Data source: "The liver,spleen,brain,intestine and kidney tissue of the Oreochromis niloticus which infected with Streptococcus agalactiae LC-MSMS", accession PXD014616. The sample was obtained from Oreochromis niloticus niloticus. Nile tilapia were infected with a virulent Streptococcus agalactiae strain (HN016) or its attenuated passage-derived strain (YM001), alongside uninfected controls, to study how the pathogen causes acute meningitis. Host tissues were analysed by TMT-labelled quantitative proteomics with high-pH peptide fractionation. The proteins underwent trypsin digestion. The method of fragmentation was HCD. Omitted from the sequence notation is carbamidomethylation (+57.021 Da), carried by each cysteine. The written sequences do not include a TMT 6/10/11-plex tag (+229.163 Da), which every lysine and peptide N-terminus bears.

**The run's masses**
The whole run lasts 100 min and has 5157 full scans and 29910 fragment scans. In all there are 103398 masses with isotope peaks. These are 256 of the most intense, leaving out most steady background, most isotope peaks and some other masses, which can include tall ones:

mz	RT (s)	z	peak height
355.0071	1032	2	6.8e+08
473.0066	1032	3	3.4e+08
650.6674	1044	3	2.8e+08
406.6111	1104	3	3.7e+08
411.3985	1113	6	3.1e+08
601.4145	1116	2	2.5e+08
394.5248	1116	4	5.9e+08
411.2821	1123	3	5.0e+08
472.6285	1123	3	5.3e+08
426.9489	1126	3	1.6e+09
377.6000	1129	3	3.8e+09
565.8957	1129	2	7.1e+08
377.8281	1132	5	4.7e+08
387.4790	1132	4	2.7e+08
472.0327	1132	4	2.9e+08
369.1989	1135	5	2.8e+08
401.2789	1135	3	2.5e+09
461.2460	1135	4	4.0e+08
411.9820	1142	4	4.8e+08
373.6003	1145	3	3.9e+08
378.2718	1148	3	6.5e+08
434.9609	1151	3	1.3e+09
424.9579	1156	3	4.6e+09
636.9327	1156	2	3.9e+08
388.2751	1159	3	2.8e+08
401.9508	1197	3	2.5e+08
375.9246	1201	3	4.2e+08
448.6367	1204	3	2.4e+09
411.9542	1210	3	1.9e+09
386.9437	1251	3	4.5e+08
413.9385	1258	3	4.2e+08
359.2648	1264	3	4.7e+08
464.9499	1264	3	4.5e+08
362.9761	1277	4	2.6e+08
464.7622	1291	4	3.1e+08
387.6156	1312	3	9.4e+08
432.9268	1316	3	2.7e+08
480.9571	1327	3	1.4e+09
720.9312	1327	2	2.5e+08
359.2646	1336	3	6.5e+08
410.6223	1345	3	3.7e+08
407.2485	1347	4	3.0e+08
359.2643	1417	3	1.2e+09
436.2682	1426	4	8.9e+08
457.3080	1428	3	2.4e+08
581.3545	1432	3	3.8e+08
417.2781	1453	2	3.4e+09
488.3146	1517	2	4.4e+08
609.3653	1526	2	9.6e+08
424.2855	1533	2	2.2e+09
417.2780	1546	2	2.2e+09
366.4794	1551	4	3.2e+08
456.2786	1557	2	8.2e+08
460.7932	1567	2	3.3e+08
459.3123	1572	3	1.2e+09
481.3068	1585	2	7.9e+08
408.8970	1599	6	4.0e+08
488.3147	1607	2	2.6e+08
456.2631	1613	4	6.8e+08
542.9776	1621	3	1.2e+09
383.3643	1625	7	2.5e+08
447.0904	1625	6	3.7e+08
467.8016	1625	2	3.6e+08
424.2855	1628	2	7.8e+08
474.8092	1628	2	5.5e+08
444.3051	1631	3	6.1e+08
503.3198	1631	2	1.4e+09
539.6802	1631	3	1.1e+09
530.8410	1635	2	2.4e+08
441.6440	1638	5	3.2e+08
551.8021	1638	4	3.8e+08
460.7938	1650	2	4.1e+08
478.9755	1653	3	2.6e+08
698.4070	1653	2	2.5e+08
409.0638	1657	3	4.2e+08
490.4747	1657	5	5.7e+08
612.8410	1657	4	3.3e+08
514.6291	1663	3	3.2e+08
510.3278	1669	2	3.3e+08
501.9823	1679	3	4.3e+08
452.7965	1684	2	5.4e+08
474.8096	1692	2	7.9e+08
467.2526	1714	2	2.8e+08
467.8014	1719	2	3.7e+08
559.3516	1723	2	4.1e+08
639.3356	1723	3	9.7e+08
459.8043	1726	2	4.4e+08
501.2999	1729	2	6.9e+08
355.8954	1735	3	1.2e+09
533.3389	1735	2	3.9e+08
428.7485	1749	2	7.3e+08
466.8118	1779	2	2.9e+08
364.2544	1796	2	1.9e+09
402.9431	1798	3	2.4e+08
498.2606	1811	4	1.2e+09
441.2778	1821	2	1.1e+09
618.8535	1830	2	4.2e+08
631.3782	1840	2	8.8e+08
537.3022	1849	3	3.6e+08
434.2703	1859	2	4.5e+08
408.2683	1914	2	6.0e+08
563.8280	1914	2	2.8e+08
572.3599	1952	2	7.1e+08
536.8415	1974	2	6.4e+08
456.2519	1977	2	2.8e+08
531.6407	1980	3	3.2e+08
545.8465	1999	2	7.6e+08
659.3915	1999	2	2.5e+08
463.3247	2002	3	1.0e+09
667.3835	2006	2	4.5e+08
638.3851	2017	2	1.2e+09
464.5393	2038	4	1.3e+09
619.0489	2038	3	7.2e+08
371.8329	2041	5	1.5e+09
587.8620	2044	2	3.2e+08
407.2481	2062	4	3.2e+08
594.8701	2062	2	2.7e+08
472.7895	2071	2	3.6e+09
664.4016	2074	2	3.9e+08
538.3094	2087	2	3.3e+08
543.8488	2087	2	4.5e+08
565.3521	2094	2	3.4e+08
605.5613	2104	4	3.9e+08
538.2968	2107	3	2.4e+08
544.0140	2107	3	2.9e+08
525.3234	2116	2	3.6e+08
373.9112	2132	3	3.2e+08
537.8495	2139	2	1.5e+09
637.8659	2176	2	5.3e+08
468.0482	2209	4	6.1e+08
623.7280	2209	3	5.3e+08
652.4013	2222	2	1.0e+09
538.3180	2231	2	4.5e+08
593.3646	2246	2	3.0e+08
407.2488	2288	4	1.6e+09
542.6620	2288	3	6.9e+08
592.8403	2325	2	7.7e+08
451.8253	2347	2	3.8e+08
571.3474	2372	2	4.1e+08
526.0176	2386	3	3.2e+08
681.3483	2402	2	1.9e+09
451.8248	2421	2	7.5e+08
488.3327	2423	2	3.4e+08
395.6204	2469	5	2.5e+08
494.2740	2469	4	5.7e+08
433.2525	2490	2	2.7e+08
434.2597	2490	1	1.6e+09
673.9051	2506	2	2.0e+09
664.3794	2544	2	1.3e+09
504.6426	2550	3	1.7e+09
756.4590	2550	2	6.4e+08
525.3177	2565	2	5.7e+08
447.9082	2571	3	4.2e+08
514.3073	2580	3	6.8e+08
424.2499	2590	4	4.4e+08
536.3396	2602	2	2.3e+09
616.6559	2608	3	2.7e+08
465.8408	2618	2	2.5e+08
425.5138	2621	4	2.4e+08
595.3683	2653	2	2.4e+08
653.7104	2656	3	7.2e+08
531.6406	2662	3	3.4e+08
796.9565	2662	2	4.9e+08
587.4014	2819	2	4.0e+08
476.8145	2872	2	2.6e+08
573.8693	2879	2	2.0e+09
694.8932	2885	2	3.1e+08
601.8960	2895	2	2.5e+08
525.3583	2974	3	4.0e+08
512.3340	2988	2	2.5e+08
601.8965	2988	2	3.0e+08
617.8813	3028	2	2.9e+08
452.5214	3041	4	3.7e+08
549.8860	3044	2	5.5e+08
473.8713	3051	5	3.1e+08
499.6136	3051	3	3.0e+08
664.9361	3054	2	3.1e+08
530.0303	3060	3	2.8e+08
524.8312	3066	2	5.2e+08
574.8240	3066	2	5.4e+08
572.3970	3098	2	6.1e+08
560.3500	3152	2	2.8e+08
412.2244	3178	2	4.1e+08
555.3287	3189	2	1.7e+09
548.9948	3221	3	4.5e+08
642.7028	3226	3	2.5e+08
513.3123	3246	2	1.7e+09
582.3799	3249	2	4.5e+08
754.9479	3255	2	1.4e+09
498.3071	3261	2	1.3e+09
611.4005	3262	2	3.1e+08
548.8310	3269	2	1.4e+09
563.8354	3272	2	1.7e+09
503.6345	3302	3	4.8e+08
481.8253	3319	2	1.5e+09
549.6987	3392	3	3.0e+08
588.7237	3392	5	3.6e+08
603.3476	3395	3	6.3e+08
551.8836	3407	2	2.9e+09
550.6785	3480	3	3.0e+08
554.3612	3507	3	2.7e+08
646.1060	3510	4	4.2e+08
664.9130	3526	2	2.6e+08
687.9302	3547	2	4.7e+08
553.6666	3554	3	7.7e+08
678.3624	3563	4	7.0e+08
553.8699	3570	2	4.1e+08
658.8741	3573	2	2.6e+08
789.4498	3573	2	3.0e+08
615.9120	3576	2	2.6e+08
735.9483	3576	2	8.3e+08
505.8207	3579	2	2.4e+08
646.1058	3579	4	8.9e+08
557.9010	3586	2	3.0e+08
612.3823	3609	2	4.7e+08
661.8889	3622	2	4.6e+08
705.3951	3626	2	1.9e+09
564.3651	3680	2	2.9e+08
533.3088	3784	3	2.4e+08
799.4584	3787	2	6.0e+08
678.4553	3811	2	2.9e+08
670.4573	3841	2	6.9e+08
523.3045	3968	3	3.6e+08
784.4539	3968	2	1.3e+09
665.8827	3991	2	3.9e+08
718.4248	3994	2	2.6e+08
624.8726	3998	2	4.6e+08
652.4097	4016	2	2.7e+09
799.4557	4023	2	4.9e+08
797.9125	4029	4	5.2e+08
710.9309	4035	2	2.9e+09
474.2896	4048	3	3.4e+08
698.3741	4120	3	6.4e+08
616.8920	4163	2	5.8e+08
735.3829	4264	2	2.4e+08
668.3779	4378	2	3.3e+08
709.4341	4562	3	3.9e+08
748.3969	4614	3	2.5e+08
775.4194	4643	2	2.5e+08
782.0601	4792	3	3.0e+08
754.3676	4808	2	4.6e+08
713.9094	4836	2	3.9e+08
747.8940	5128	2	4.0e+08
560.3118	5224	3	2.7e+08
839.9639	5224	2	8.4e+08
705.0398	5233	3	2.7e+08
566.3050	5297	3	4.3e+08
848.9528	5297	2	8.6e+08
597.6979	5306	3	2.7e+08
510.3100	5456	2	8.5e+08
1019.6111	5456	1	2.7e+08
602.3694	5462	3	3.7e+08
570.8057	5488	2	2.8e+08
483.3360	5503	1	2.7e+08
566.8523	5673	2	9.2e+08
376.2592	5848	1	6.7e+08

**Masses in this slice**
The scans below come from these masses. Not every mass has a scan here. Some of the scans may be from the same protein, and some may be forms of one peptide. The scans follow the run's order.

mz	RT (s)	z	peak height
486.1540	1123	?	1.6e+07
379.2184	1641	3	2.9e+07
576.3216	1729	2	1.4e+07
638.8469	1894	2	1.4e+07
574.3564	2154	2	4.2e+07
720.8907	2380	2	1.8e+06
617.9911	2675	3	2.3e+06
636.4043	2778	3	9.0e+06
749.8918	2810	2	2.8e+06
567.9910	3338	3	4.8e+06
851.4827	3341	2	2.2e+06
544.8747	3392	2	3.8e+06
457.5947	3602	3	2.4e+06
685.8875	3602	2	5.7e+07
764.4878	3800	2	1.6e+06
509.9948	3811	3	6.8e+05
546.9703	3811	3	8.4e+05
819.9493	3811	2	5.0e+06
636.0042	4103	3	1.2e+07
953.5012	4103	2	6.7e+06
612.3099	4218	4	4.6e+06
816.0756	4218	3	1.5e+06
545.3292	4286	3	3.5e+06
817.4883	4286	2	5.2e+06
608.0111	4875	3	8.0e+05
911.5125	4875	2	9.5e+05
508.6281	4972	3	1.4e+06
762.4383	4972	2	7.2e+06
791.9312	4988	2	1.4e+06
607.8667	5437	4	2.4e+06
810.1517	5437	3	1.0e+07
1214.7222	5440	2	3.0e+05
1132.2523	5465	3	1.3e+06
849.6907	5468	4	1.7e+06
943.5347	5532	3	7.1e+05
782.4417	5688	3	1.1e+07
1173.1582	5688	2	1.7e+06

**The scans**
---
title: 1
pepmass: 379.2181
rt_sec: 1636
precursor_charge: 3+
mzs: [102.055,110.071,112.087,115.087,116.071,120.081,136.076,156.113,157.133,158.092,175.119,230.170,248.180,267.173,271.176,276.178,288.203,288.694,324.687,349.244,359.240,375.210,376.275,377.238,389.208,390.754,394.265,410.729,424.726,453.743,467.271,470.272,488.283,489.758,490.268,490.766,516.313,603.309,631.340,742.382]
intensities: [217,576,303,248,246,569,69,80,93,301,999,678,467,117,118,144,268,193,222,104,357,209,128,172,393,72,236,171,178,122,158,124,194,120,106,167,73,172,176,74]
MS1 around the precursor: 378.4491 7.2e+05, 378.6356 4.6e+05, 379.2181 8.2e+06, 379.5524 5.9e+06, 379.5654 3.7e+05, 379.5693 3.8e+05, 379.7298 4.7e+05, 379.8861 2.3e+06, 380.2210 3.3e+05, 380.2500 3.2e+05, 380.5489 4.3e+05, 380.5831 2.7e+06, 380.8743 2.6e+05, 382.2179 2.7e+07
Proposed peptide: FRDEALR - 99%
Ions assigned: y1 (175.119); intact tag (230.170); Imm-F (120.081); b4++ (389.208); y3 (359.240); Imm-R-NH3 (112.087); y1-NH3 (158.092); y2 (288.203); b3++ (324.687); Imm-E (102.055); y4 (488.283); b5++ (424.726); b3-NH3 (631.340); y5 (603.309); b1 (377.238); y4-H2O (470.272); y2-NH3 (271.176); b2++ (267.173); a1 (349.244); y6-NH3 (742.382); b2-NH3 (516.313)

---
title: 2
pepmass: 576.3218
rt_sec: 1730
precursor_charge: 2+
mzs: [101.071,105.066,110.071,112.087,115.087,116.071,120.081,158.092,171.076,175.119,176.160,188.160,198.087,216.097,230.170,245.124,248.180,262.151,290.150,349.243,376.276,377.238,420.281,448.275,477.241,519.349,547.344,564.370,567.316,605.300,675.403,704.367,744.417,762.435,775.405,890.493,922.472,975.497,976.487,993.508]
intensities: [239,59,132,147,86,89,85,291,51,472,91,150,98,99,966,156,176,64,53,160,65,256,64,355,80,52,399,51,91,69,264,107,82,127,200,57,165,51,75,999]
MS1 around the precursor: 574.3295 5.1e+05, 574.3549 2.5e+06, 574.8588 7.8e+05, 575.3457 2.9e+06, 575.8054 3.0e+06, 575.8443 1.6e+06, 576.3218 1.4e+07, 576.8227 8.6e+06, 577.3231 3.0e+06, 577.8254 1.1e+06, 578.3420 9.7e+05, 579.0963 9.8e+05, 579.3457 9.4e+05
Proposed peptide: FAVQSQSR - 99%
Ions assigned: intact tag (230.170); y1 (175.119); b3 (547.344); b2 (448.275); y1-NH3 (158.092); b4 (675.403); b1 (377.238); Imm-Q (101.071); y7 (775.405); a1 (349.243); y2-NH3 (245.124); Imm-R-NH3 (112.087); b5 (762.435); y6 (704.367); QS internal (216.097); QS-H2O internal (198.087); precursor-H2O++ (567.316); Imm-F (120.081); b5-H2O (744.417); y4 (477.241); y5 (605.300); y2 (262.151); a2 (420.281); b6 (890.493); a3 (519.349)

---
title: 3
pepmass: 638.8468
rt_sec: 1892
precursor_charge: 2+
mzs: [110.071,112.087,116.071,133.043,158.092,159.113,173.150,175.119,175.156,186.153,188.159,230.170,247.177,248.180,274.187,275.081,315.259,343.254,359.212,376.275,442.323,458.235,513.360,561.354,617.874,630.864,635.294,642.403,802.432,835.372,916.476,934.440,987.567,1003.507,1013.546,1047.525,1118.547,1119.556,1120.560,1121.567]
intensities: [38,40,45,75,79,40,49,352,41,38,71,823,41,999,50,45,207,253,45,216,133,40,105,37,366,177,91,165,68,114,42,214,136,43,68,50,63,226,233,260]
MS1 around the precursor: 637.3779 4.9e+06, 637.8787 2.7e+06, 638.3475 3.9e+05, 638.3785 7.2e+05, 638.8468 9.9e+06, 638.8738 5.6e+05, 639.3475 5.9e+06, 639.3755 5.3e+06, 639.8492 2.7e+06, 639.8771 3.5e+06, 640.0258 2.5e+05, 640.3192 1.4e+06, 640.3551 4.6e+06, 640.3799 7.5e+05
Proposed peptide: IVAECNSVR - 99%
Ions assigned: intact tag (230.170); y1 (175.119); b1 (343.254); y8 (934.440); a1 (315.259); b4 (642.403); b2 (442.323); y7 (835.372); b3 (513.360); y5 (635.294); y1-NH3 (158.092); Imm-C(cam) (133.043); b5 (802.432); y2 (274.187); b7 (1003.507); b6 (916.476); Imm-R-NH3 (112.087); y4-NH3 (458.235)

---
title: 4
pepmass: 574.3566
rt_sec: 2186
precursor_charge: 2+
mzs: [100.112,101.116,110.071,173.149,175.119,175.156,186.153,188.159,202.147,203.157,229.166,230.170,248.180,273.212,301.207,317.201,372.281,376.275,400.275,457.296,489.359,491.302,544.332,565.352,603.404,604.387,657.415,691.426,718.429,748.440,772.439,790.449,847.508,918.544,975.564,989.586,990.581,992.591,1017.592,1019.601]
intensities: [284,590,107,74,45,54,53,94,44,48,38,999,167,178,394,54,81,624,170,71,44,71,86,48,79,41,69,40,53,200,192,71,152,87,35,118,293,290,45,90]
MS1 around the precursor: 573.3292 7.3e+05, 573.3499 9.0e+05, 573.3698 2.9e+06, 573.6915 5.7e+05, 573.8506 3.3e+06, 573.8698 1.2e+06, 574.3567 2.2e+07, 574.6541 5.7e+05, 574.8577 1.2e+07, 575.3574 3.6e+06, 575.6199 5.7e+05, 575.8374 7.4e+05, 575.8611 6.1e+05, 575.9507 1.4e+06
Proposed peptide: AVGSLDK - 90%
Ions assigned: intact tag (230.170); y1 (376.275); b1 (301.207); y5 (748.440); b6 (772.439); a1 (273.212); b2 (400.275); y6 (847.508); b4 (544.332); a2 (372.281); y2 (491.302); b3 (457.296); b5 (657.415); precursor-H2O++ (565.352); y3 (604.387)

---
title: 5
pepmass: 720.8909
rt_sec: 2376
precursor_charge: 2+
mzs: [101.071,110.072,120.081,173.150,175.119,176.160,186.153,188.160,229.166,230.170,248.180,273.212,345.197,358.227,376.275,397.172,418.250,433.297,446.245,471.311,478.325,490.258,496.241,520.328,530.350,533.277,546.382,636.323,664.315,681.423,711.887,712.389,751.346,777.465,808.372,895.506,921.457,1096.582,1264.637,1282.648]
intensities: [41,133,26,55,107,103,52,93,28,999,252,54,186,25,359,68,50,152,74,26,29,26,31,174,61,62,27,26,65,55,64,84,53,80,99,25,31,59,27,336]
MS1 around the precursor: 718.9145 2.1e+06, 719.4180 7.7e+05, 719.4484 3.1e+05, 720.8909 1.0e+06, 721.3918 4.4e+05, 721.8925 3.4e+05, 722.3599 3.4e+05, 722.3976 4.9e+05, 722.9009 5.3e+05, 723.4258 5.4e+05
Proposed peptide: DTSMSGISGK - 99%
Ions assigned: intact tag (230.170); y1 (376.275); b1 (345.197); y3 (520.328); y2 (433.297); b6 (808.372); precursor-H2O++ 13C (712.389); y6 (777.465); b2 (446.245); b4 (664.315); precursor-H2O++ (711.887); b3 (533.277); y9 (1096.582); b5 (751.346); a2 (418.250); b7 (921.457); a4 (636.323)

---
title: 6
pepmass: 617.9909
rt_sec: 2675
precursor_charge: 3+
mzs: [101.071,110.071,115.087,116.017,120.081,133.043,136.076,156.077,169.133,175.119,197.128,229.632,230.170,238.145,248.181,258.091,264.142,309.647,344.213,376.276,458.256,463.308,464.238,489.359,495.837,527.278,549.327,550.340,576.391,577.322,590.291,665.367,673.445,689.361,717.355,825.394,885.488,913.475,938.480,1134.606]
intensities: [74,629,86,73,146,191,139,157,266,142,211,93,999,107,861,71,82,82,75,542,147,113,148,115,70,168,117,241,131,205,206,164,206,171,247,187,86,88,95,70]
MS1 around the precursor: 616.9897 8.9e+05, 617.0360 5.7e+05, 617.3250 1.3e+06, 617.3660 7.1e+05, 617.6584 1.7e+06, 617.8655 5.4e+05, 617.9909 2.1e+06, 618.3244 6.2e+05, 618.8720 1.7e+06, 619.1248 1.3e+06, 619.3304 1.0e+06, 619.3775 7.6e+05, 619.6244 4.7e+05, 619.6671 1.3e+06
Proposed peptide: GGNCVPVICDSSK via the M+1 peak - 90%
Ions assigned: intact tag (230.170); y1 (376.276); b5 (717.355); y3 (550.340); Imm-C(cam) (133.043); y5 (825.394); a5 (689.361); y4 (665.367); b3 (458.256); y2 (463.308); y6 (938.480); b7 (913.475); b2 (344.213); y8 (1134.606)

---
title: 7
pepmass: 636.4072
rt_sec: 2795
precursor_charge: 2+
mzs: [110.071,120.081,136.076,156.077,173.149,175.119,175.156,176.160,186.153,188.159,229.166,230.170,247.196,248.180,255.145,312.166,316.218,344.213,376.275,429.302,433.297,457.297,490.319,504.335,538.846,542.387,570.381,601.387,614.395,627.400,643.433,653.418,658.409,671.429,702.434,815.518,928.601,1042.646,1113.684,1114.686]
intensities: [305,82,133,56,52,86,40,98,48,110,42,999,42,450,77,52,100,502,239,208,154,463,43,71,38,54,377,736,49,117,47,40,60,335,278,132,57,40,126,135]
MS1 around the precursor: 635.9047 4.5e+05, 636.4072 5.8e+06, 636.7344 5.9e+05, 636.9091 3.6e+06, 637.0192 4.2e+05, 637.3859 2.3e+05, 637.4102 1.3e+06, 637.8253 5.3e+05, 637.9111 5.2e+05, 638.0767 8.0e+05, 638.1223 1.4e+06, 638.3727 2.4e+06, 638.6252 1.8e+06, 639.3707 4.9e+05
Proposed peptide: NLLTPAGK - 99%
Ions assigned: intact tag (230.170); y4 (601.387); b1 (344.213); b2 (457.297); b3 (570.381); b4 (671.429); y5 (702.434); y1 (376.275); a2 (429.302); y2 (433.297); y6 (815.518); precursor-H2O++ (627.400); a1 (316.218); y3 (504.335); y7 (928.601); a3 (542.387); a4 (643.433); b4-H2O (653.418)

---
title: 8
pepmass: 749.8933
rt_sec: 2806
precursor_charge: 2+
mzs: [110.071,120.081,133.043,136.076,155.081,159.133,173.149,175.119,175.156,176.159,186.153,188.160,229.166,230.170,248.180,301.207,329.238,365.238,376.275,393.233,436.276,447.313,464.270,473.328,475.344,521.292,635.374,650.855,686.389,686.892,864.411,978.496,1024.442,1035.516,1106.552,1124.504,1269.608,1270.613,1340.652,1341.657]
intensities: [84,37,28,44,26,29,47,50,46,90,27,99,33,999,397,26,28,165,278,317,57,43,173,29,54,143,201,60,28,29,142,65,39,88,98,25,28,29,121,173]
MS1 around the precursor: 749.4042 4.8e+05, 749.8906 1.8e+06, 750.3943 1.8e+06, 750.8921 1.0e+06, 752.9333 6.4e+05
Proposed peptide: YAGPMDCVK - 99%
Ions assigned: intact tag (230.170); b1 (393.233); y1 (376.275); y3 (635.374); b2 (464.270); a1 (365.238); b3 (521.292); b6 (864.411); y8 (1106.552); y7 (1035.516); y6 (978.496); a2 (436.276); y2 (475.344); Imm-Y (136.076); b7 (1024.442); Imm-C(cam) (133.043); GP internal (155.081)

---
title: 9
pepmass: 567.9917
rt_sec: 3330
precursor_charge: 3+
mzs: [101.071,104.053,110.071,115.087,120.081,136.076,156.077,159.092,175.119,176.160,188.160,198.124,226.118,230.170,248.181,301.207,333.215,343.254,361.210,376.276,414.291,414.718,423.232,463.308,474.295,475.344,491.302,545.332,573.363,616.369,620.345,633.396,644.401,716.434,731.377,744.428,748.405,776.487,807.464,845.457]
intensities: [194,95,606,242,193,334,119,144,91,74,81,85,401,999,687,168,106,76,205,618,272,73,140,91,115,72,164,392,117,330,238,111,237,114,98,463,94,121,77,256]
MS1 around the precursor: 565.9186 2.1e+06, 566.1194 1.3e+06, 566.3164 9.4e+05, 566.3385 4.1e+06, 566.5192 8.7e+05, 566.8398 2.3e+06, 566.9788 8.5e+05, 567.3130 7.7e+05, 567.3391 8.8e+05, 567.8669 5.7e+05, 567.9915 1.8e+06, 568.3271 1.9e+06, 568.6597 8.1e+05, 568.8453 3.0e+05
Proposed peptide: AIMAQLPQEDK - 99%
Ions assigned: intact tag (230.170); y1 (376.276); b5 (744.428); b3 (545.332); b4 (616.369); b2 (414.291); y5 (845.457); y3 (620.345); Imm-Q (101.071); b1 (301.207); y2 (491.302); y5++ (423.232); a5 (716.434); y4-NH3 (731.377); Imm-M (104.053); y4 (748.405); y5-NH3++ (414.718)

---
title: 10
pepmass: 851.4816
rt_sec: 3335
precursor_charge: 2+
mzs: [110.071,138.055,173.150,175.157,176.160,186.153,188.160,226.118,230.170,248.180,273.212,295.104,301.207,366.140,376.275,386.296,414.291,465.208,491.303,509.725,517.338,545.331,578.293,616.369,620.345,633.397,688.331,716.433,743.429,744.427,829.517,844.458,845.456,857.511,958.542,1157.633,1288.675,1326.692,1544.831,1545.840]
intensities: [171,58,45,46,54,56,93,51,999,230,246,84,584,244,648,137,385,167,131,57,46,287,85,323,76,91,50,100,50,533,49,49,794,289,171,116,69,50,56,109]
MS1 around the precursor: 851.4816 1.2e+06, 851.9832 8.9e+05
The same neutral mass as scan 9, at another charge and at about the same time. Shared peaks include scan 9's b2, b3, b4, b5, y1, y2, y3 and y5.
Proposed peptide: AIMAQLPQEDK - 99%
Ions assigned: intact tag (230.170); y5 (845.456); y1 (376.275); b1 (301.207); b5 (744.427); b2 (414.291); b4 (616.369); b6 (857.511); b3 (545.331); a1 (273.212); y6 (958.542); a2 (386.296); y2 (491.303); y8 (1157.633); a5 (716.433); y3 (620.345); y9 (1288.675); PQ internal (226.118); b10 (1326.692); a6 (829.517); a3 (517.338)

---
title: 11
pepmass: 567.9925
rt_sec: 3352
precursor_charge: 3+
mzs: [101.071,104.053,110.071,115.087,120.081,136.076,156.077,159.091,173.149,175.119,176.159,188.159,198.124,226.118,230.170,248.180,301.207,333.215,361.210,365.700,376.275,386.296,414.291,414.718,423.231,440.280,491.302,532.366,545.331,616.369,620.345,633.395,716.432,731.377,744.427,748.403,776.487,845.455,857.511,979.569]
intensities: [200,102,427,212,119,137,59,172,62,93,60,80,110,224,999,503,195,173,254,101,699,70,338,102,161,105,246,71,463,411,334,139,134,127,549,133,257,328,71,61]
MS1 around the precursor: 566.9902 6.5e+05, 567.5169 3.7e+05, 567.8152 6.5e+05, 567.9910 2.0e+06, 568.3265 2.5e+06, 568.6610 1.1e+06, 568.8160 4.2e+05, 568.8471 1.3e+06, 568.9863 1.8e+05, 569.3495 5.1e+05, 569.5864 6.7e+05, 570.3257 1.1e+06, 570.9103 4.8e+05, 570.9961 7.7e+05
Same precursor as scan 9 and at about the same time. Recurring here: scan 9's b4, b5, y1, y2, y3, y4, y5 and y5++.
Proposed peptide: AIMAQLPQEDK - 99%
Ions assigned: intact tag (230.170); y1 (376.275); b5 (744.427); b3 (545.331); b4 (616.369); b2 (414.291); y3 (620.345); y5 (845.455); y2 (491.302); PQ internal (226.118); Imm-Q (101.071); b1 (301.207); y5++ (423.231); a5 (716.432); y4 (748.403); y4-NH3 (731.377); PQ-CO internal (198.124); y5-NH3++ (414.718); Imm-M (104.053); y4-H2O++ (365.700); b6 (857.511); a2 (386.296)

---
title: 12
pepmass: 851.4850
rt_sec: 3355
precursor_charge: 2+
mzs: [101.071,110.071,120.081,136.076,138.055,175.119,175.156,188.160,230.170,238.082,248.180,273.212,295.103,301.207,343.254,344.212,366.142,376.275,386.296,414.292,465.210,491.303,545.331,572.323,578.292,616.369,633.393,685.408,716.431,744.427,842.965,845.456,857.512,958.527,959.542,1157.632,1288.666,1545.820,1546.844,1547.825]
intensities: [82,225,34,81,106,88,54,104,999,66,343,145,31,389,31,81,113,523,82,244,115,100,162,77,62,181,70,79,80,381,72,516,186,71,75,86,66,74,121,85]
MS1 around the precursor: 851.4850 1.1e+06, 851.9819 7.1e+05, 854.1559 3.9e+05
Same neutral mass as scan 11, at another charge and at about the same time. Recurring here: that scan's b2, b3, b4, b5, b6, y1, y2 and y5.
Proposed peptide: AIMAQLPQEDK - 99%
Ions assigned: intact tag (230.170); y1 (376.275); y5 (845.456); b1 (301.207); b5 (744.427); b2 (414.292); b6 (857.512); b4 (616.369); b3 (545.331); a1 (273.212); y2 (491.303); y8 (1157.632); a2 (386.296); Imm-Q (101.071); a5 (716.431); precursor-NH3++ (842.965); y9 (1288.666)

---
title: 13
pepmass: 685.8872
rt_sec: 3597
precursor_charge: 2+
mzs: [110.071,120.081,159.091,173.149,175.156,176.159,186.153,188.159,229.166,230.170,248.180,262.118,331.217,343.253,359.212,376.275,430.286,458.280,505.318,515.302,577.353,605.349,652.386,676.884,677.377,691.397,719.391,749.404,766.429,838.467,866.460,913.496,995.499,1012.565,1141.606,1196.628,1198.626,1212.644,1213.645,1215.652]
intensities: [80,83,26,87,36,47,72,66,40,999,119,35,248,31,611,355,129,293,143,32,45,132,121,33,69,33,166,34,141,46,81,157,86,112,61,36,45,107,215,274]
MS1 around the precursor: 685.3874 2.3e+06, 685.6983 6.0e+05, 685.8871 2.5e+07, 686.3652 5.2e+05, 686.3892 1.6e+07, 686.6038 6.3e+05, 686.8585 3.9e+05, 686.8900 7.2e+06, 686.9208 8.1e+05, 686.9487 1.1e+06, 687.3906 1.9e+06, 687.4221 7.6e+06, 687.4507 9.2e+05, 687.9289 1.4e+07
Proposed peptide: EVFNFEK - 99%
Ions assigned: intact tag (230.170); b1 (359.212); y1 (376.275); b2 (458.280); a1 (331.217); b4 (719.391); y5 (913.496); y2 (505.318); y4 (766.429); b3 (605.349); a2 (430.286); y3 (652.386); y6 (1012.565); b6 (995.499); Imm-F (120.081); b5 (866.460); precursor-NH3++ (677.377); a5 (838.467); a3 (577.353); FN internal (262.118); y4-NH3 (749.404); a4 (691.397); precursor-H2O++ (676.884)

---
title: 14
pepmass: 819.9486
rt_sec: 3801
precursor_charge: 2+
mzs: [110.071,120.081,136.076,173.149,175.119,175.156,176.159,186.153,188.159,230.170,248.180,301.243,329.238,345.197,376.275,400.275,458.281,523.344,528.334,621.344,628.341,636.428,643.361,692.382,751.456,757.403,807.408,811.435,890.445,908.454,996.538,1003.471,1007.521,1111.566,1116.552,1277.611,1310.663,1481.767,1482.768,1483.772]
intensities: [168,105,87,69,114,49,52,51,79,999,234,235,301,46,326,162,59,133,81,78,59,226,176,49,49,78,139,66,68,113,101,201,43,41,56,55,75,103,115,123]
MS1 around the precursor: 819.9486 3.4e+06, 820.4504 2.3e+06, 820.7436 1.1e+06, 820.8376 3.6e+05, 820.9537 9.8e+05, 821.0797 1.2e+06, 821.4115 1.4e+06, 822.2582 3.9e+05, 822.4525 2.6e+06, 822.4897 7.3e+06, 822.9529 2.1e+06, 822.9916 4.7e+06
Proposed peptide: VAQDNMDLFK - 99%
Ions assigned: intact tag (230.170); y1 (376.275); b1 (329.238); a1 (301.243); y3 (636.428); b7 (1003.471); b4 (643.361); b2 (400.275); y2 (523.344); Imm-F (120.081); y6 (996.538); b3 (528.334); b5 (757.403); y9 (1310.663); precursor-NH3++ (811.435); b8 (1116.552); y4 (751.456); y7 (1111.566)

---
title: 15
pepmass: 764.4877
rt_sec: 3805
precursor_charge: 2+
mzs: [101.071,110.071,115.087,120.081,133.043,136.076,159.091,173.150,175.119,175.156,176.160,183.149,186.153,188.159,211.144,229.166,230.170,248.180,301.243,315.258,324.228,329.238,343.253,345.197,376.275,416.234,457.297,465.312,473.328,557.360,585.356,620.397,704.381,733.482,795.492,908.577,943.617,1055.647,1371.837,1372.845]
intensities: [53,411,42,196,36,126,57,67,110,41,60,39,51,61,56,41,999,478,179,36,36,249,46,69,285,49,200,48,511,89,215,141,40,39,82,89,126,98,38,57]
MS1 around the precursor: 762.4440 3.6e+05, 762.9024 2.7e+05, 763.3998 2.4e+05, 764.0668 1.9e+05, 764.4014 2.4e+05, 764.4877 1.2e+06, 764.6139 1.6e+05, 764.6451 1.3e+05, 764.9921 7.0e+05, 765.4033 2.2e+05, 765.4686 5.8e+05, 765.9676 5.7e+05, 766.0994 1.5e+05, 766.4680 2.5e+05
Proposed peptide: VQQPLLFPK - 99%
Ions assigned: intact tag (230.170); y2 (473.328); y1 (376.275); b1 (329.238); b3 (585.356); b2 (457.297); Imm-F (120.081); a1 (301.243); y3 (620.397); y6 (943.617); b7 (1055.647); a3 (557.360); b6 (908.577); b5 (795.492); PL internal (211.144); Imm-Q (101.071); PL-CO internal (183.149); y4 (733.482); PLL internal (324.228)

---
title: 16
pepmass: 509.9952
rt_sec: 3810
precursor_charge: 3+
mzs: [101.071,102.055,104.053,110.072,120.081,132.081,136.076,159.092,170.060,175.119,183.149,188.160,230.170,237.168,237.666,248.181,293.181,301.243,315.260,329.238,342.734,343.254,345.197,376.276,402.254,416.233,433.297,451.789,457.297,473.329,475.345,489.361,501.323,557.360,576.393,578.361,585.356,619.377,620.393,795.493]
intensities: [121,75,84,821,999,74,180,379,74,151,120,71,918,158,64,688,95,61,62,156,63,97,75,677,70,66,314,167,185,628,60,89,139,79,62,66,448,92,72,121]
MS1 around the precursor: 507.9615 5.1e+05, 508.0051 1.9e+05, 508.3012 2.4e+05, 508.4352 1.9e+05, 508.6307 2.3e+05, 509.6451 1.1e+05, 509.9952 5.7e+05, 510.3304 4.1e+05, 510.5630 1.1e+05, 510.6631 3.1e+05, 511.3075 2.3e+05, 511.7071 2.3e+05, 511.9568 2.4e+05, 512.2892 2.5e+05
The same neutral mass as scan 15, at another charge and at about the same time. The peaks in common include that scan's b1, b2, b3, b5, y1, y2 and y3.
Proposed peptide: VQQPLLFPK - 99%
Ions assigned: Imm-F (120.081); intact tag (230.170); y1 (376.276); y2 (473.329); b3 (585.356); b2 (457.297); y2++ (237.168); b1 (329.238); b5 (795.493); Imm-Q (101.071); a3 (557.360); y3 (620.393); a1 (301.243)

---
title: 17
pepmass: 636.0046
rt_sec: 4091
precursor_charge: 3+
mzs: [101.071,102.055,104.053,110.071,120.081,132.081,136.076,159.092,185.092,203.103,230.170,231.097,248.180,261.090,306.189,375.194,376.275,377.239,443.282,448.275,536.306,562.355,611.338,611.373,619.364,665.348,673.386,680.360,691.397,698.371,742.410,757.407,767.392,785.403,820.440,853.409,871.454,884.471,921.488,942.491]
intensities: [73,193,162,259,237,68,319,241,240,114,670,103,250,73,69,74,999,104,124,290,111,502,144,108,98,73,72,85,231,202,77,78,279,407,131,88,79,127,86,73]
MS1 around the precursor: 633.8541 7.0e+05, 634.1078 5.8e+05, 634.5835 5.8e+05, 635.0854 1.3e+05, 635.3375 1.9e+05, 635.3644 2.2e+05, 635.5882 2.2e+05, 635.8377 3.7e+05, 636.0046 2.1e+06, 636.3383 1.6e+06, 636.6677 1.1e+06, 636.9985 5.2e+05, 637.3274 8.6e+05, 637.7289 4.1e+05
Proposed peptide: FAYSSVTTEEWK - 99%
Ions assigned: y1 (376.275); intact tag (230.170); y2 (562.355); b5 (785.403); Imm-Y (136.076); b2 (448.275); b5-H2O (767.392); Imm-W (159.092); TT-H2O internal (185.092); Imm-F (120.081); y3 (691.397); b4 (698.371); Imm-E (102.055); b3 (611.338); y4 (820.440); b6 (884.471); TT internal (203.103); b1 (377.239); TE internal (231.097); y5 (921.488); b4-H2O (680.360); a5 (757.407); y3-H2O (673.386)

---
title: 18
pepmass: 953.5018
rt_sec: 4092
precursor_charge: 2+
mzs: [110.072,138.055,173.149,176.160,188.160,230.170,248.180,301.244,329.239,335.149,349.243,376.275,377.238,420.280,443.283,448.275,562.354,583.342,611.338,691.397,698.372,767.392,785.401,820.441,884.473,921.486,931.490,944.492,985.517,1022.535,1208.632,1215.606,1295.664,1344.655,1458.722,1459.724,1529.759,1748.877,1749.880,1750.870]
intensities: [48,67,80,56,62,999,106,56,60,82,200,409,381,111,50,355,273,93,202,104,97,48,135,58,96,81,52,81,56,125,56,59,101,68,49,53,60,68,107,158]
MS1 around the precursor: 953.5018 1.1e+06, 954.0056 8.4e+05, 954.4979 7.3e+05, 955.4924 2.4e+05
The same neutral mass as scan 17, at another charge and at about the same time. Recurring here: scan 17's b4, b5, b6, y1, y2, y3, y4 and y5.
Proposed peptide: FAYSSVTTEEWK - 99%
Ions assigned: intact tag (230.170); y1 (376.275); b1 (377.238); b2 (448.275); y2 (562.354); b3 (611.338); a1 (349.243); b5 (785.401); y6 (1022.535); a2 (420.280); y3 (691.397); y9 (1295.664); b4 (698.372); b6 (884.473); a3 (583.342); precursor-H2O++ (944.492); y5 (921.486); b10 (1344.655); y11 (1529.759); b9 (1215.606); y4 (820.441); b7 (985.517); y8 (1208.632); y10 13C (1459.724); y10 (1458.722); b5-H2O (767.392)

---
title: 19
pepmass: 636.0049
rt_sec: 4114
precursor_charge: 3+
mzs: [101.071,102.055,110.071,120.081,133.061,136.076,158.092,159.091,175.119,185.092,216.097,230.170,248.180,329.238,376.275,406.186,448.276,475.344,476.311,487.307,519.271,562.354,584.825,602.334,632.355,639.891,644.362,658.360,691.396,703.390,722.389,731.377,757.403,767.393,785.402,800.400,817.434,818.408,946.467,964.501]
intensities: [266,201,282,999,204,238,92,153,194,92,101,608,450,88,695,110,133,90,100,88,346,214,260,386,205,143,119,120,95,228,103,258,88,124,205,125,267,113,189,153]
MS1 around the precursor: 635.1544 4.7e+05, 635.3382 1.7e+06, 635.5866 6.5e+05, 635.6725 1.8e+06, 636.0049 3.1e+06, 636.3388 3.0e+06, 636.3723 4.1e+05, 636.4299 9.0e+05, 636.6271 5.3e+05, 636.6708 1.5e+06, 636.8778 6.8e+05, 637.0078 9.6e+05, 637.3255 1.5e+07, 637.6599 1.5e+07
The same precursor as scan 17 and at about the same time. Recurring here: that scan's b2, b5, y1, y2 and y3.
Proposed peptide: FAYSSVTTEEWK - 90%
Ions assigned: Imm-F (120.081); y1 (376.275); intact tag (230.170); Imm-Y (136.076); y2 (562.354); b5 (785.402); Imm-E (102.055); Imm-W (159.091); b2 (448.276); b5-H2O (767.393); y3 (691.396); a5 (757.403)

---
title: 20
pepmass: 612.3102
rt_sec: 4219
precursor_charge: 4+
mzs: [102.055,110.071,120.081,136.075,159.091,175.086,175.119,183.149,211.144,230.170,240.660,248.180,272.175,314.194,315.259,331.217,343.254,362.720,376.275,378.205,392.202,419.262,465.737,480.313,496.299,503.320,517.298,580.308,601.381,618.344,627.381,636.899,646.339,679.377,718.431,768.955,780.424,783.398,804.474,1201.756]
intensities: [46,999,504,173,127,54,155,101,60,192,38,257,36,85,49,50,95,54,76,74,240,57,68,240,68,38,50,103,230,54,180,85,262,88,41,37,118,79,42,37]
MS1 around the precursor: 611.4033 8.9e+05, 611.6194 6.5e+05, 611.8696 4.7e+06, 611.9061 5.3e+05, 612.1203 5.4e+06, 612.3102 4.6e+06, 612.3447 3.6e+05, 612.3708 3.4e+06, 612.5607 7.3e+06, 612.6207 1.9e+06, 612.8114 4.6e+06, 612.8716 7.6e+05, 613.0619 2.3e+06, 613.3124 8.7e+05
Proposed peptide: TWEHFWLNEGHTVYLER - 99%
Ions assigned: Imm-H (110.071); Imm-F (120.081); b3 (646.339); b4++ (392.202); intact tag (230.170); Imm-Y (136.075); y1 (175.119); Imm-W (159.091); y6 (780.424); y4 (580.308); y5 (679.377); b4 (783.398); b5++ (465.737); a3 (618.344); b2 (517.298); b1 (331.217); Imm-E (102.055)

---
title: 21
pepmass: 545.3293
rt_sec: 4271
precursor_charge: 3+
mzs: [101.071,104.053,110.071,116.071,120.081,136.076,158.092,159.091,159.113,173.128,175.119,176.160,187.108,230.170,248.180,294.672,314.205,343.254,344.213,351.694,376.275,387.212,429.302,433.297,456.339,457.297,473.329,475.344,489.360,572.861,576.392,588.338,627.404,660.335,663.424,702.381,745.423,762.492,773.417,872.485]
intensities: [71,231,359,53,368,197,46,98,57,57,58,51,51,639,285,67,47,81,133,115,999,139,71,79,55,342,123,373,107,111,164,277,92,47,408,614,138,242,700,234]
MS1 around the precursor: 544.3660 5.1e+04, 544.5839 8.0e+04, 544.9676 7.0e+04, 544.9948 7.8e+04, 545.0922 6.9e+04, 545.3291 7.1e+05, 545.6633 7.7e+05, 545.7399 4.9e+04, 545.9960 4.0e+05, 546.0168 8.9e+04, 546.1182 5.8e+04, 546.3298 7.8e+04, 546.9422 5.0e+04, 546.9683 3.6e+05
Proposed peptide: NLMNAVVSTVK - 99%
Ions assigned: y1 (376.275); b5 (773.417); intact tag (230.170); b4 (702.381); y4 (663.424); y2 (475.344); b2 (457.297); b3 (588.338); y5 (762.492); b6 (872.485); Imm-M (104.053); y3 (576.392); a5 (745.423); b1 (344.213); a2 (429.302); VS-CO internal (159.113); VS internal (187.108)

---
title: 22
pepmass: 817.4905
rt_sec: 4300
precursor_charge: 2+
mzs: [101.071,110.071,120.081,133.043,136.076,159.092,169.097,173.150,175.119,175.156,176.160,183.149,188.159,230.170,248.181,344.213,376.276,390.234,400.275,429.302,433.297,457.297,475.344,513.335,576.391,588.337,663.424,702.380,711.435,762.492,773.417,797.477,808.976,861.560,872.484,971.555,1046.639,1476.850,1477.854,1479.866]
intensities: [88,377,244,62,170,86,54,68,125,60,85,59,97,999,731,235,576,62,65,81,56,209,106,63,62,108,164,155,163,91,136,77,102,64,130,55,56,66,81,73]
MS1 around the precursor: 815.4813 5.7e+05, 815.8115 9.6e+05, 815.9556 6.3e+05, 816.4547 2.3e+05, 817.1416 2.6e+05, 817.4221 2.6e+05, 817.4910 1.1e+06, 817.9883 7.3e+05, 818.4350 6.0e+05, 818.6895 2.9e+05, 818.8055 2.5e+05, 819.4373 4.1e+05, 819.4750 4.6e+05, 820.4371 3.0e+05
The same neutral mass as scan 21, in a different charge state and at about the same time. Shared peaks include that scan's b4, b5, b6, y1, y2, y3, y4 and y5.
Proposed peptide: NLMNAVVSTVK - 99%
Ions assigned: intact tag (230.170); y1 (376.276); b1 (344.213); b2 (457.297); y4 (663.424); b4 (702.380); b5 (773.417); b6 (872.484); b3 (588.337); y2 (475.344); precursor-NH3++ (808.976); y5 (762.492); a2 (429.302); y6 (861.560); y3 (576.391); y8 (1046.639); b7 (971.555)

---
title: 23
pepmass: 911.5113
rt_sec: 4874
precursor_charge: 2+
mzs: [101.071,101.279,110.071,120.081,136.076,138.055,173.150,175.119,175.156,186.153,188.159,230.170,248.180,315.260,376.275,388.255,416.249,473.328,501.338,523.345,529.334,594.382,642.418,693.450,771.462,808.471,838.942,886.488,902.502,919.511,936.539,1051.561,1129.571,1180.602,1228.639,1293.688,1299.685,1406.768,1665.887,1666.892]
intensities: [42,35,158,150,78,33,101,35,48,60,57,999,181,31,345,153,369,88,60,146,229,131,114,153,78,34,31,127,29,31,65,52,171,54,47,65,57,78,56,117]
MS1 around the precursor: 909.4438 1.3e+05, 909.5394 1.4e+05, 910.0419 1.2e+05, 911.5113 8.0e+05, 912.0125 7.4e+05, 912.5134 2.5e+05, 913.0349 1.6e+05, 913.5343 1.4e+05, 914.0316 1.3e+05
Proposed peptide: WILEDQDVAFK - 99%
Ions assigned: intact tag (230.170); b1 (416.249); y1 (376.275); b2 (529.334); b7 (1129.571); a1 (388.255); y4 (693.450); Imm-F (120.081); y2 (523.345); y3 (594.382); b5 (886.488); b3 (642.418); b4 (771.462); y10 (1406.768); y6 (936.539); y9 (1293.688); a2 (501.338); b9 (1299.685); y8 (1180.602); y7 (1051.561); b8 (1228.639); Imm-Q (101.071); y5 (808.471); y6-NH3 (919.511); precursor-H2O++ (902.502)

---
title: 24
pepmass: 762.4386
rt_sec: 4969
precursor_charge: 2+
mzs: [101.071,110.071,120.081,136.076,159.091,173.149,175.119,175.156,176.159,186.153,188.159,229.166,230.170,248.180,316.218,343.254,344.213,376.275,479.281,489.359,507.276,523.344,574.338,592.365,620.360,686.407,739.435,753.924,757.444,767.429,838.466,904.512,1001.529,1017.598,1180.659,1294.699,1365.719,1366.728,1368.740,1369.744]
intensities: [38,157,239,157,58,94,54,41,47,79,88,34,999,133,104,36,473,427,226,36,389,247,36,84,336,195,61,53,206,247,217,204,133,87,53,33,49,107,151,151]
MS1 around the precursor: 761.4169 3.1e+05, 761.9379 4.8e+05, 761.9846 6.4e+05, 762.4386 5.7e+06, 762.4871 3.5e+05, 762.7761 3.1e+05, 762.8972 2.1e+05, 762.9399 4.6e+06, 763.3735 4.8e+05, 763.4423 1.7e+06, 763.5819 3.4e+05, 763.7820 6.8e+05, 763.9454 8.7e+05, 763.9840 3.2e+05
Proposed peptide: NYLFAYFK - 99%
Ions assigned: intact tag (230.170); b1 (344.213); y1 (376.275); b2 (507.276); b3 (620.360); b4 (767.429); y2 (523.344); Imm-F (120.081); a2 (479.281); b5 (838.466); y4 (757.444); y5 (904.512); y3 (686.407); Imm-Y (136.076); b6 (1001.529); a1 (316.218); y6 (1017.598); a3 (592.365); y4-H2O (739.435); y7 (1180.659); precursor-NH3++ (753.924)

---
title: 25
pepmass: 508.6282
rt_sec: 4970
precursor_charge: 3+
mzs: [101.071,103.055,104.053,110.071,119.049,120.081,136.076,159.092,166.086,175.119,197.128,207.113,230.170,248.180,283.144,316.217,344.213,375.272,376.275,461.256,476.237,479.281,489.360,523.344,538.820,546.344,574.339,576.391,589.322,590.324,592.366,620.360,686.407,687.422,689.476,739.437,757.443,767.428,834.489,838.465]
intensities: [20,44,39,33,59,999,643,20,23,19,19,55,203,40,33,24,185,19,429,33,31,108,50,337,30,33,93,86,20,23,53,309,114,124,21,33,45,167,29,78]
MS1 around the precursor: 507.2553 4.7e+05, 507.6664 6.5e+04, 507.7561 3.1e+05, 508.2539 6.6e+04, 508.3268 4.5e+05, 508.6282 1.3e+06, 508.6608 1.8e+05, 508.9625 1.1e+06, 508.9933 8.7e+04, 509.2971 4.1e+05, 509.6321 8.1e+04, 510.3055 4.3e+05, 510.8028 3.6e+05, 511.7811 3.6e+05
Same neutral mass as scan 24, in a different charge state and at about the same time. Recurring here: scan 24's b1, b3, b4, b5, y1, y2, y3 and y4.
Proposed peptide: NYLFAYFK - 99%
Ions assigned: Imm-F (120.081); Imm-Y (136.076); y1 (376.275); y2 (523.344); b3 (620.360); intact tag (230.170); b1 (344.213); b4 (767.428); y3 (686.407); a2 (479.281); b5 (838.465); a3 (592.366); y4 (757.443); y4-H2O (739.437); a1 (316.217)

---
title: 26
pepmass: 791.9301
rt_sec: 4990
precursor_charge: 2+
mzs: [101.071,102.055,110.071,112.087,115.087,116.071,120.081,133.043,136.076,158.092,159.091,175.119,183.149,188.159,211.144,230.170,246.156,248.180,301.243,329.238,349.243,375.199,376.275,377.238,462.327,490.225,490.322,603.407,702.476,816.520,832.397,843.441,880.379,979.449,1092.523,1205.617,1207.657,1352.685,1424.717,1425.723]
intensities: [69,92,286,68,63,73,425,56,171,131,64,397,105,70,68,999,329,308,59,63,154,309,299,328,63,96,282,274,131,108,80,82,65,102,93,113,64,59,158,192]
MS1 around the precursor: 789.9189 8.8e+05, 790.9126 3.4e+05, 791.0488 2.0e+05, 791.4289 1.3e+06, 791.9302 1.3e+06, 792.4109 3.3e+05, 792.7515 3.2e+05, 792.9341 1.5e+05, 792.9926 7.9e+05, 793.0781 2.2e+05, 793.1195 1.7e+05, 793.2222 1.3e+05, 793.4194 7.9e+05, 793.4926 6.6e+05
Proposed peptide: FLLVNFEDEAR via the M+1 peak - 99%
Ions assigned: intact tag (230.170); Imm-F (120.081); y1 (175.119); y2 (246.156); b1 (377.238); y3 (375.199); b2 (490.322); b3 (603.407); a1 (349.243); y1-NH3 (158.092); b4 (702.476); y10 (1205.617); b5 (816.520); y8 (979.449); y4 (490.225); y9 (1092.523); Imm-E (102.055); Imm-R-NH3 (112.087); y7 (880.379); b8 (1207.657); a2 (462.327)

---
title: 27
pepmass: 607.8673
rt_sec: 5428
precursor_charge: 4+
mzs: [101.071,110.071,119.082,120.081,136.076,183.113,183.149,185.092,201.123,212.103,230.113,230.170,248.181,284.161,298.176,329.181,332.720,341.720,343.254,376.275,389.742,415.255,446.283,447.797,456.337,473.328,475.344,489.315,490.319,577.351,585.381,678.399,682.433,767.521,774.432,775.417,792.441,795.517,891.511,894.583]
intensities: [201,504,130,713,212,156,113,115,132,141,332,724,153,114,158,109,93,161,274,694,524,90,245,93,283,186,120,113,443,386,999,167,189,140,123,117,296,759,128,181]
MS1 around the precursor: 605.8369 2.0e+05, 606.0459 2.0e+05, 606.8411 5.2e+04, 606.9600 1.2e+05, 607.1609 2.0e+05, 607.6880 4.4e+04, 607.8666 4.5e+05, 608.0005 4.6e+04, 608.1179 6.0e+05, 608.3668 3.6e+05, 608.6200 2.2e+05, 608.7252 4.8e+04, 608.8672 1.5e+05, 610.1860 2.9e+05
Proposed peptide: LLEPLVTQVTTLVNTSNK - 99%
Ions assigned: b3 (585.381); b5 (795.517); intact tag (230.170); y1 (376.275); y2 (490.319); y3 (577.351); TQ internal (230.113); y5 (792.441); b2 (456.337); b1 (343.254); Imm-Q (101.071); b4 (682.433); b6 (894.583); y4 (678.399); VT-H2O internal (183.113); TQ-H2O internal (212.103); a5 (767.521); VT internal (201.123); y6 (891.511); y5-H2O (774.432); y5-NH3 (775.417); VTQ internal (329.181); VTTL internal (415.255)

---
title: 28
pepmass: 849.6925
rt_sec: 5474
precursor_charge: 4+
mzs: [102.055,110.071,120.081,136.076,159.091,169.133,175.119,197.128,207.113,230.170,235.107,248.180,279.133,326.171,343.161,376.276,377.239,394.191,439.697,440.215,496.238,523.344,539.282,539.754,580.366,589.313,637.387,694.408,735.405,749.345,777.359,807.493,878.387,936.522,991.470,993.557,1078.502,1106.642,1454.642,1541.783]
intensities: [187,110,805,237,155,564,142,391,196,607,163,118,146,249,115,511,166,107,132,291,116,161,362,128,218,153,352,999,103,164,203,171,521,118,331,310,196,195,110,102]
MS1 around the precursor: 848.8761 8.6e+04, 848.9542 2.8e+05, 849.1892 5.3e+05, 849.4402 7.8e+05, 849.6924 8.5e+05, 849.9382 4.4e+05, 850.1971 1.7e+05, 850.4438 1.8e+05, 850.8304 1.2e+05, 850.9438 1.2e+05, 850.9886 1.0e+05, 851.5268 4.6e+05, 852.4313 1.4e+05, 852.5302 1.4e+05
Proposed peptide: GSNTCELSFDNVPVPVENVIGEIGGGFK via the M+2 peak - 95%
Ions assigned: y5 (694.408); Imm-F (120.081); intact tag (230.170); VP-CO internal (169.133); b6 (878.387); y1 (376.276); VP internal (197.128); PVENV internal (539.282); y4 (637.387); b7 (991.470); y8 (993.557); PVEN internal (440.215); PVE internal (326.171); y3 (580.366); SF-CO internal (207.113); b8 (1078.502); y9 (1106.642); Imm-E (102.055); y6 (807.493); b5 (749.345); SF internal (235.107); y2 (523.344); b4 (589.313); VEN internal (343.161); b11 (1454.642)

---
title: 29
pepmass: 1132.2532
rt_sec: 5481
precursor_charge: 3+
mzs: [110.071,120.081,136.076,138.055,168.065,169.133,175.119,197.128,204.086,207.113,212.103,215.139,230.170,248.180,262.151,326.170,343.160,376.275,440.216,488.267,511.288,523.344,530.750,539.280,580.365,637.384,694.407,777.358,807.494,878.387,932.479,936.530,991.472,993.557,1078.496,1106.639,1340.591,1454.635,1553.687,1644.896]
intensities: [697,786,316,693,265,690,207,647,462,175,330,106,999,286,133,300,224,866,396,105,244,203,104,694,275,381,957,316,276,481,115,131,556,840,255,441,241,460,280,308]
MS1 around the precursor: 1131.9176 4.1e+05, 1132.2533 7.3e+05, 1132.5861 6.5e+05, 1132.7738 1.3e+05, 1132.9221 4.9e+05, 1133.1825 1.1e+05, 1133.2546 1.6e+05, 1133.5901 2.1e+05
Proposed peptide: GSNTCELSFDNVPVPVENVIGEIGGGFK via the M+1 peak - 98%
Ions assigned: intact tag (230.170); y5 (694.407); y1 (376.275); y8 (993.557); Imm-F (120.081); PVENV internal (539.280); VP-CO internal (169.133); VP internal (197.128); b7 (991.472); b6 (878.387); b11 (1454.635); y9 (1106.639); PVEN internal (440.216); y4 (637.384); y14 (1644.896); PVE internal (326.170); b12 (1553.687); y6 (807.494); y3 (580.365); b8 (1078.496); b10 (1340.591); VEN internal (343.160); y2 (523.344); y7 (936.530); b3 (488.267)

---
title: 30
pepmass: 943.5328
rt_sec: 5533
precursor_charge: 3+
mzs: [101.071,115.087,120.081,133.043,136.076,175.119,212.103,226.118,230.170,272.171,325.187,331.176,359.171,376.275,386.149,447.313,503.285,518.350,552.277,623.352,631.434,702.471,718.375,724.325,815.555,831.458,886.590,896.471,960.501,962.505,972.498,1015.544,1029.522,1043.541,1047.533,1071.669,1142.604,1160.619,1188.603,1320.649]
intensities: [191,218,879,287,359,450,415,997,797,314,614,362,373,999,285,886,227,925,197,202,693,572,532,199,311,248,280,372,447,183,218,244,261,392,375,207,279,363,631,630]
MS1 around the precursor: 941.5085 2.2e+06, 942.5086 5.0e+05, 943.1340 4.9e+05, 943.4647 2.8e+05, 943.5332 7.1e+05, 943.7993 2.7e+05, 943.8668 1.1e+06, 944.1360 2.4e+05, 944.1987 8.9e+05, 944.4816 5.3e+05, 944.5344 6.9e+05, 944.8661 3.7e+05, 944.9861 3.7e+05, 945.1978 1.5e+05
Proposed peptide: MAASQLESLCPQVINAALALAAK - 99%
Ions assigned: y1 (376.275); PQ internal (226.118); y3 (518.350); y2 (447.313); intact tag (230.170); y4 (631.434); b10 (1320.649); PQV internal (325.187); y5 (702.471); b5 (718.375); b7 (960.501); b8 (1047.533); b9 (1160.619); y6 (815.555); Imm-C(cam) (133.043); CPQ internal (386.149); y7 (886.590); b9-H2O (1142.604); b8-H2O (1029.522); b6 (831.458); b3 (503.285); y9 (1071.669); PQVINA internal (623.352); Imm-Q (101.071)

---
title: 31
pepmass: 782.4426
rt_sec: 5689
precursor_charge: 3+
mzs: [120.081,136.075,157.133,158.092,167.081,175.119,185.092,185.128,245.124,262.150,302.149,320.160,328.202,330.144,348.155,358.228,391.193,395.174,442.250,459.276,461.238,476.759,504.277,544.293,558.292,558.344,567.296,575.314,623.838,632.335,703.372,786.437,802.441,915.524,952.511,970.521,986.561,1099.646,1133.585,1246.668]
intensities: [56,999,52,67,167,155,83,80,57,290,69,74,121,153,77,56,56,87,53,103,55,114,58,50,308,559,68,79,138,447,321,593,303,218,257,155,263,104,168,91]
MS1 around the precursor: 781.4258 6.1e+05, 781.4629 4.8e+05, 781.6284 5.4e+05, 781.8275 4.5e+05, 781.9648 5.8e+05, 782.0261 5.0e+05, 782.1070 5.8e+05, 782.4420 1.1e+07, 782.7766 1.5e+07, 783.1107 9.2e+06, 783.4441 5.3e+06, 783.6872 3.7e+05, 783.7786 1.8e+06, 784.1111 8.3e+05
Proposed peptide: QTVPMPSYLIAIVAGALESR - 99%
Ions assigned: Imm-Y (136.075); b5 (786.437); b3 (558.344); y6 (632.335); y7 (703.372); y5-NH3 (558.292); y8 (802.441); y2 (262.150); y10 (986.561); b7-H2O (952.511); y9 (915.524); b8 (1133.585); PS-H2O internal (167.081); y1 (175.119); b7 (970.521); PSY-H2O internal (330.144); y11 (1099.646); b2 (459.276); b9 (1246.668); PS internal (185.092); IA internal (185.128); y5 (575.314); PSY internal (348.155); y1-NH3 (158.092); y4 (504.277); y2-NH3 (245.124); b1 (358.228); y3 (391.193); PSYL internal (461.238); b2-NH3 (442.250); IA-CO internal (157.133)

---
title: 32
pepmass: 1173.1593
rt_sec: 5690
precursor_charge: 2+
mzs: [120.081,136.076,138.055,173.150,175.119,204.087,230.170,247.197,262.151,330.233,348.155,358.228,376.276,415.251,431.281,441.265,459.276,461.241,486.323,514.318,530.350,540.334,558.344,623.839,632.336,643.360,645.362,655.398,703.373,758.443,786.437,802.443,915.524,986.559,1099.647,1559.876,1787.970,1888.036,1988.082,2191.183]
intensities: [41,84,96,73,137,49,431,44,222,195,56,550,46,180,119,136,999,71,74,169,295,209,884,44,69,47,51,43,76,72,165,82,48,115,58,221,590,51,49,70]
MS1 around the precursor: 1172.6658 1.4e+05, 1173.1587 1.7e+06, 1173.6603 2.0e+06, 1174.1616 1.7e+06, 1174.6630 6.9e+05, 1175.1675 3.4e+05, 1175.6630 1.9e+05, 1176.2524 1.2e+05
Same neutral mass as scan 31, in a different charge state and at about the same time. Recurring here: that scan's y1, y2, y6, y7, y8, y9, y10 and y11.
Proposed peptide: QTVPMPSYLIAIVAGALESR - 99%
Ions assigned: b2 (459.276); b3 (558.344); y17 (1787.970); b1 (358.228); intact tag (230.170); a3 (530.350); y2 (262.151); y15 (1559.876); b3-H2O (540.334); a1 (330.233); b5 (786.437); y1 (175.119); b2-H2O (441.265); a2 (431.281); y10 (986.559); Imm-Y (136.076); y8 (802.443); y7 (703.373); a5 (758.443); PSYL internal (461.241); y6 (632.336); y11 (1099.647); PSY internal (348.155); PSYLIA internal (645.362); y19 (1988.082); y9 (915.524); b4 (655.398)

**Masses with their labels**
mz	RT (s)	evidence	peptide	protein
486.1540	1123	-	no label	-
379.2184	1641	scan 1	FRDEALR	LTA4H
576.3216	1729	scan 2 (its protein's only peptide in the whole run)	FAVQSQSR	ACAT2 (rests on one peptide)
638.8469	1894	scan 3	IVAECNSVR	ctnna1
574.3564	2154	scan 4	AVGSLDK	Actin-related protein 2/3 complex subunit 5 (A0A669EZ76)
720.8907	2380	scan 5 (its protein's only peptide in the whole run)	DTSMSGISGK	si:ch211-137a8.4 (rests on one peptide)
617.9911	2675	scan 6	GGNCVPVICDSSK via the M+1 peak	-
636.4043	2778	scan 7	NLLTPAGK	SLC25A20
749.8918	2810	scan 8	YAGPMDCVK	SLC25A20
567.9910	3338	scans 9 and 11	AIMAQLPQEDK	ctnna1
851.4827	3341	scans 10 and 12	AIMAQLPQEDK	ctnna1
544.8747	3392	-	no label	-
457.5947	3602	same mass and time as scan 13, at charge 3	EVFNFEK	LTA4H
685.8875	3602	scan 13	EVFNFEK	LTA4H
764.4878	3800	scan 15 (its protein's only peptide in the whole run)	VQQPLLFPK	jpt1 (rests on one peptide)
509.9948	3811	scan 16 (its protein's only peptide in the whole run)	VQQPLLFPK	jpt1 (rests on one peptide)
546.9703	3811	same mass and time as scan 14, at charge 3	VAQDNMDLFK	ctnna1
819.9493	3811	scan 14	VAQDNMDLFK	ctnna1
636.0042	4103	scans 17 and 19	FAYSSVTTEEWK	LTA4H
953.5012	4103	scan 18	FAYSSVTTEEWK	LTA4H
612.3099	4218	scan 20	TWEHFWLNEGHTVYLER	LTA4H
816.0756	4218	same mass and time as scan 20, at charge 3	TWEHFWLNEGHTVYLER	LTA4H
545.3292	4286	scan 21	NLMNAVVSTVK	ctnna1
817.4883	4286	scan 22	NLMNAVVSTVK	ctnna1
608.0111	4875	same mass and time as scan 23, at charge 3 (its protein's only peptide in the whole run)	WILEDQDVAFK	ACOD1 (rests on one peptide)
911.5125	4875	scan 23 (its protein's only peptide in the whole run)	WILEDQDVAFK	ACOD1 (rests on one peptide)
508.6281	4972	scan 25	NYLFAYFK	LTA4H
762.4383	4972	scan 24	NYLFAYFK	LTA4H
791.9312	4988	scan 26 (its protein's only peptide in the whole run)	FLLVNFEDEAR via the M+1 peak	SEC31B (rests on one peptide)
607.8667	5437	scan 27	LLEPLVTQVTTLVNTSNK	ctnna1
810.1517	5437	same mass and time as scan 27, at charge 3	LLEPLVTQVTTLVNTSNK	ctnna1
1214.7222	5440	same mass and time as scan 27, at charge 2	LLEPLVTQVTTLVNTSNK	ctnna1
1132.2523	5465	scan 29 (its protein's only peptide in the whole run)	GSNTCELSFDNVPVPVENVIGEIGGGFK via the M+1 peak	ACAD9 (rests on one peptide)
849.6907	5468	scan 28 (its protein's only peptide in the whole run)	GSNTCELSFDNVPVPVENVIGEIGGGFK via the M+2 peak	ACAD9 (rests on one peptide)
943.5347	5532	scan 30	MAASQLESLCPQVINAALALAAK	ctnna1
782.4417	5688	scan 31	QTVPMPSYLIAIVAGALESR	LTA4H
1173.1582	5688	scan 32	QTVPMPSYLIAIVAGALESR	LTA4H

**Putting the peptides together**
- Scans 1, 13, 17, 18, 19, 20, 24, 25, 31 and 32: 6 peptides of Leukotriene A(4) hydrolase (LTA4H, A0A669BD80). These scans cover residues 218-237, 335-351, 439-458 and 598-611 of its 642 residues.
- Scans 3, 9, 10, 11, 12, 14, 21, 22, 27 and 30: 6 peptides of Catenin alpha-1 (ctnna1, I3KMH7). These scans cover residues 41-58, 346-354, 465-487, 492-501, 684-694 and 865-875 of its 948 residues.
- Scans 7 and 8: 2 peptides of Mitochondrial carnitine/acylcarnitine carrier protein (SLC25A20, A0A669BPR0). These scans cover residues 149-157 and 195-202 of its 301 residues.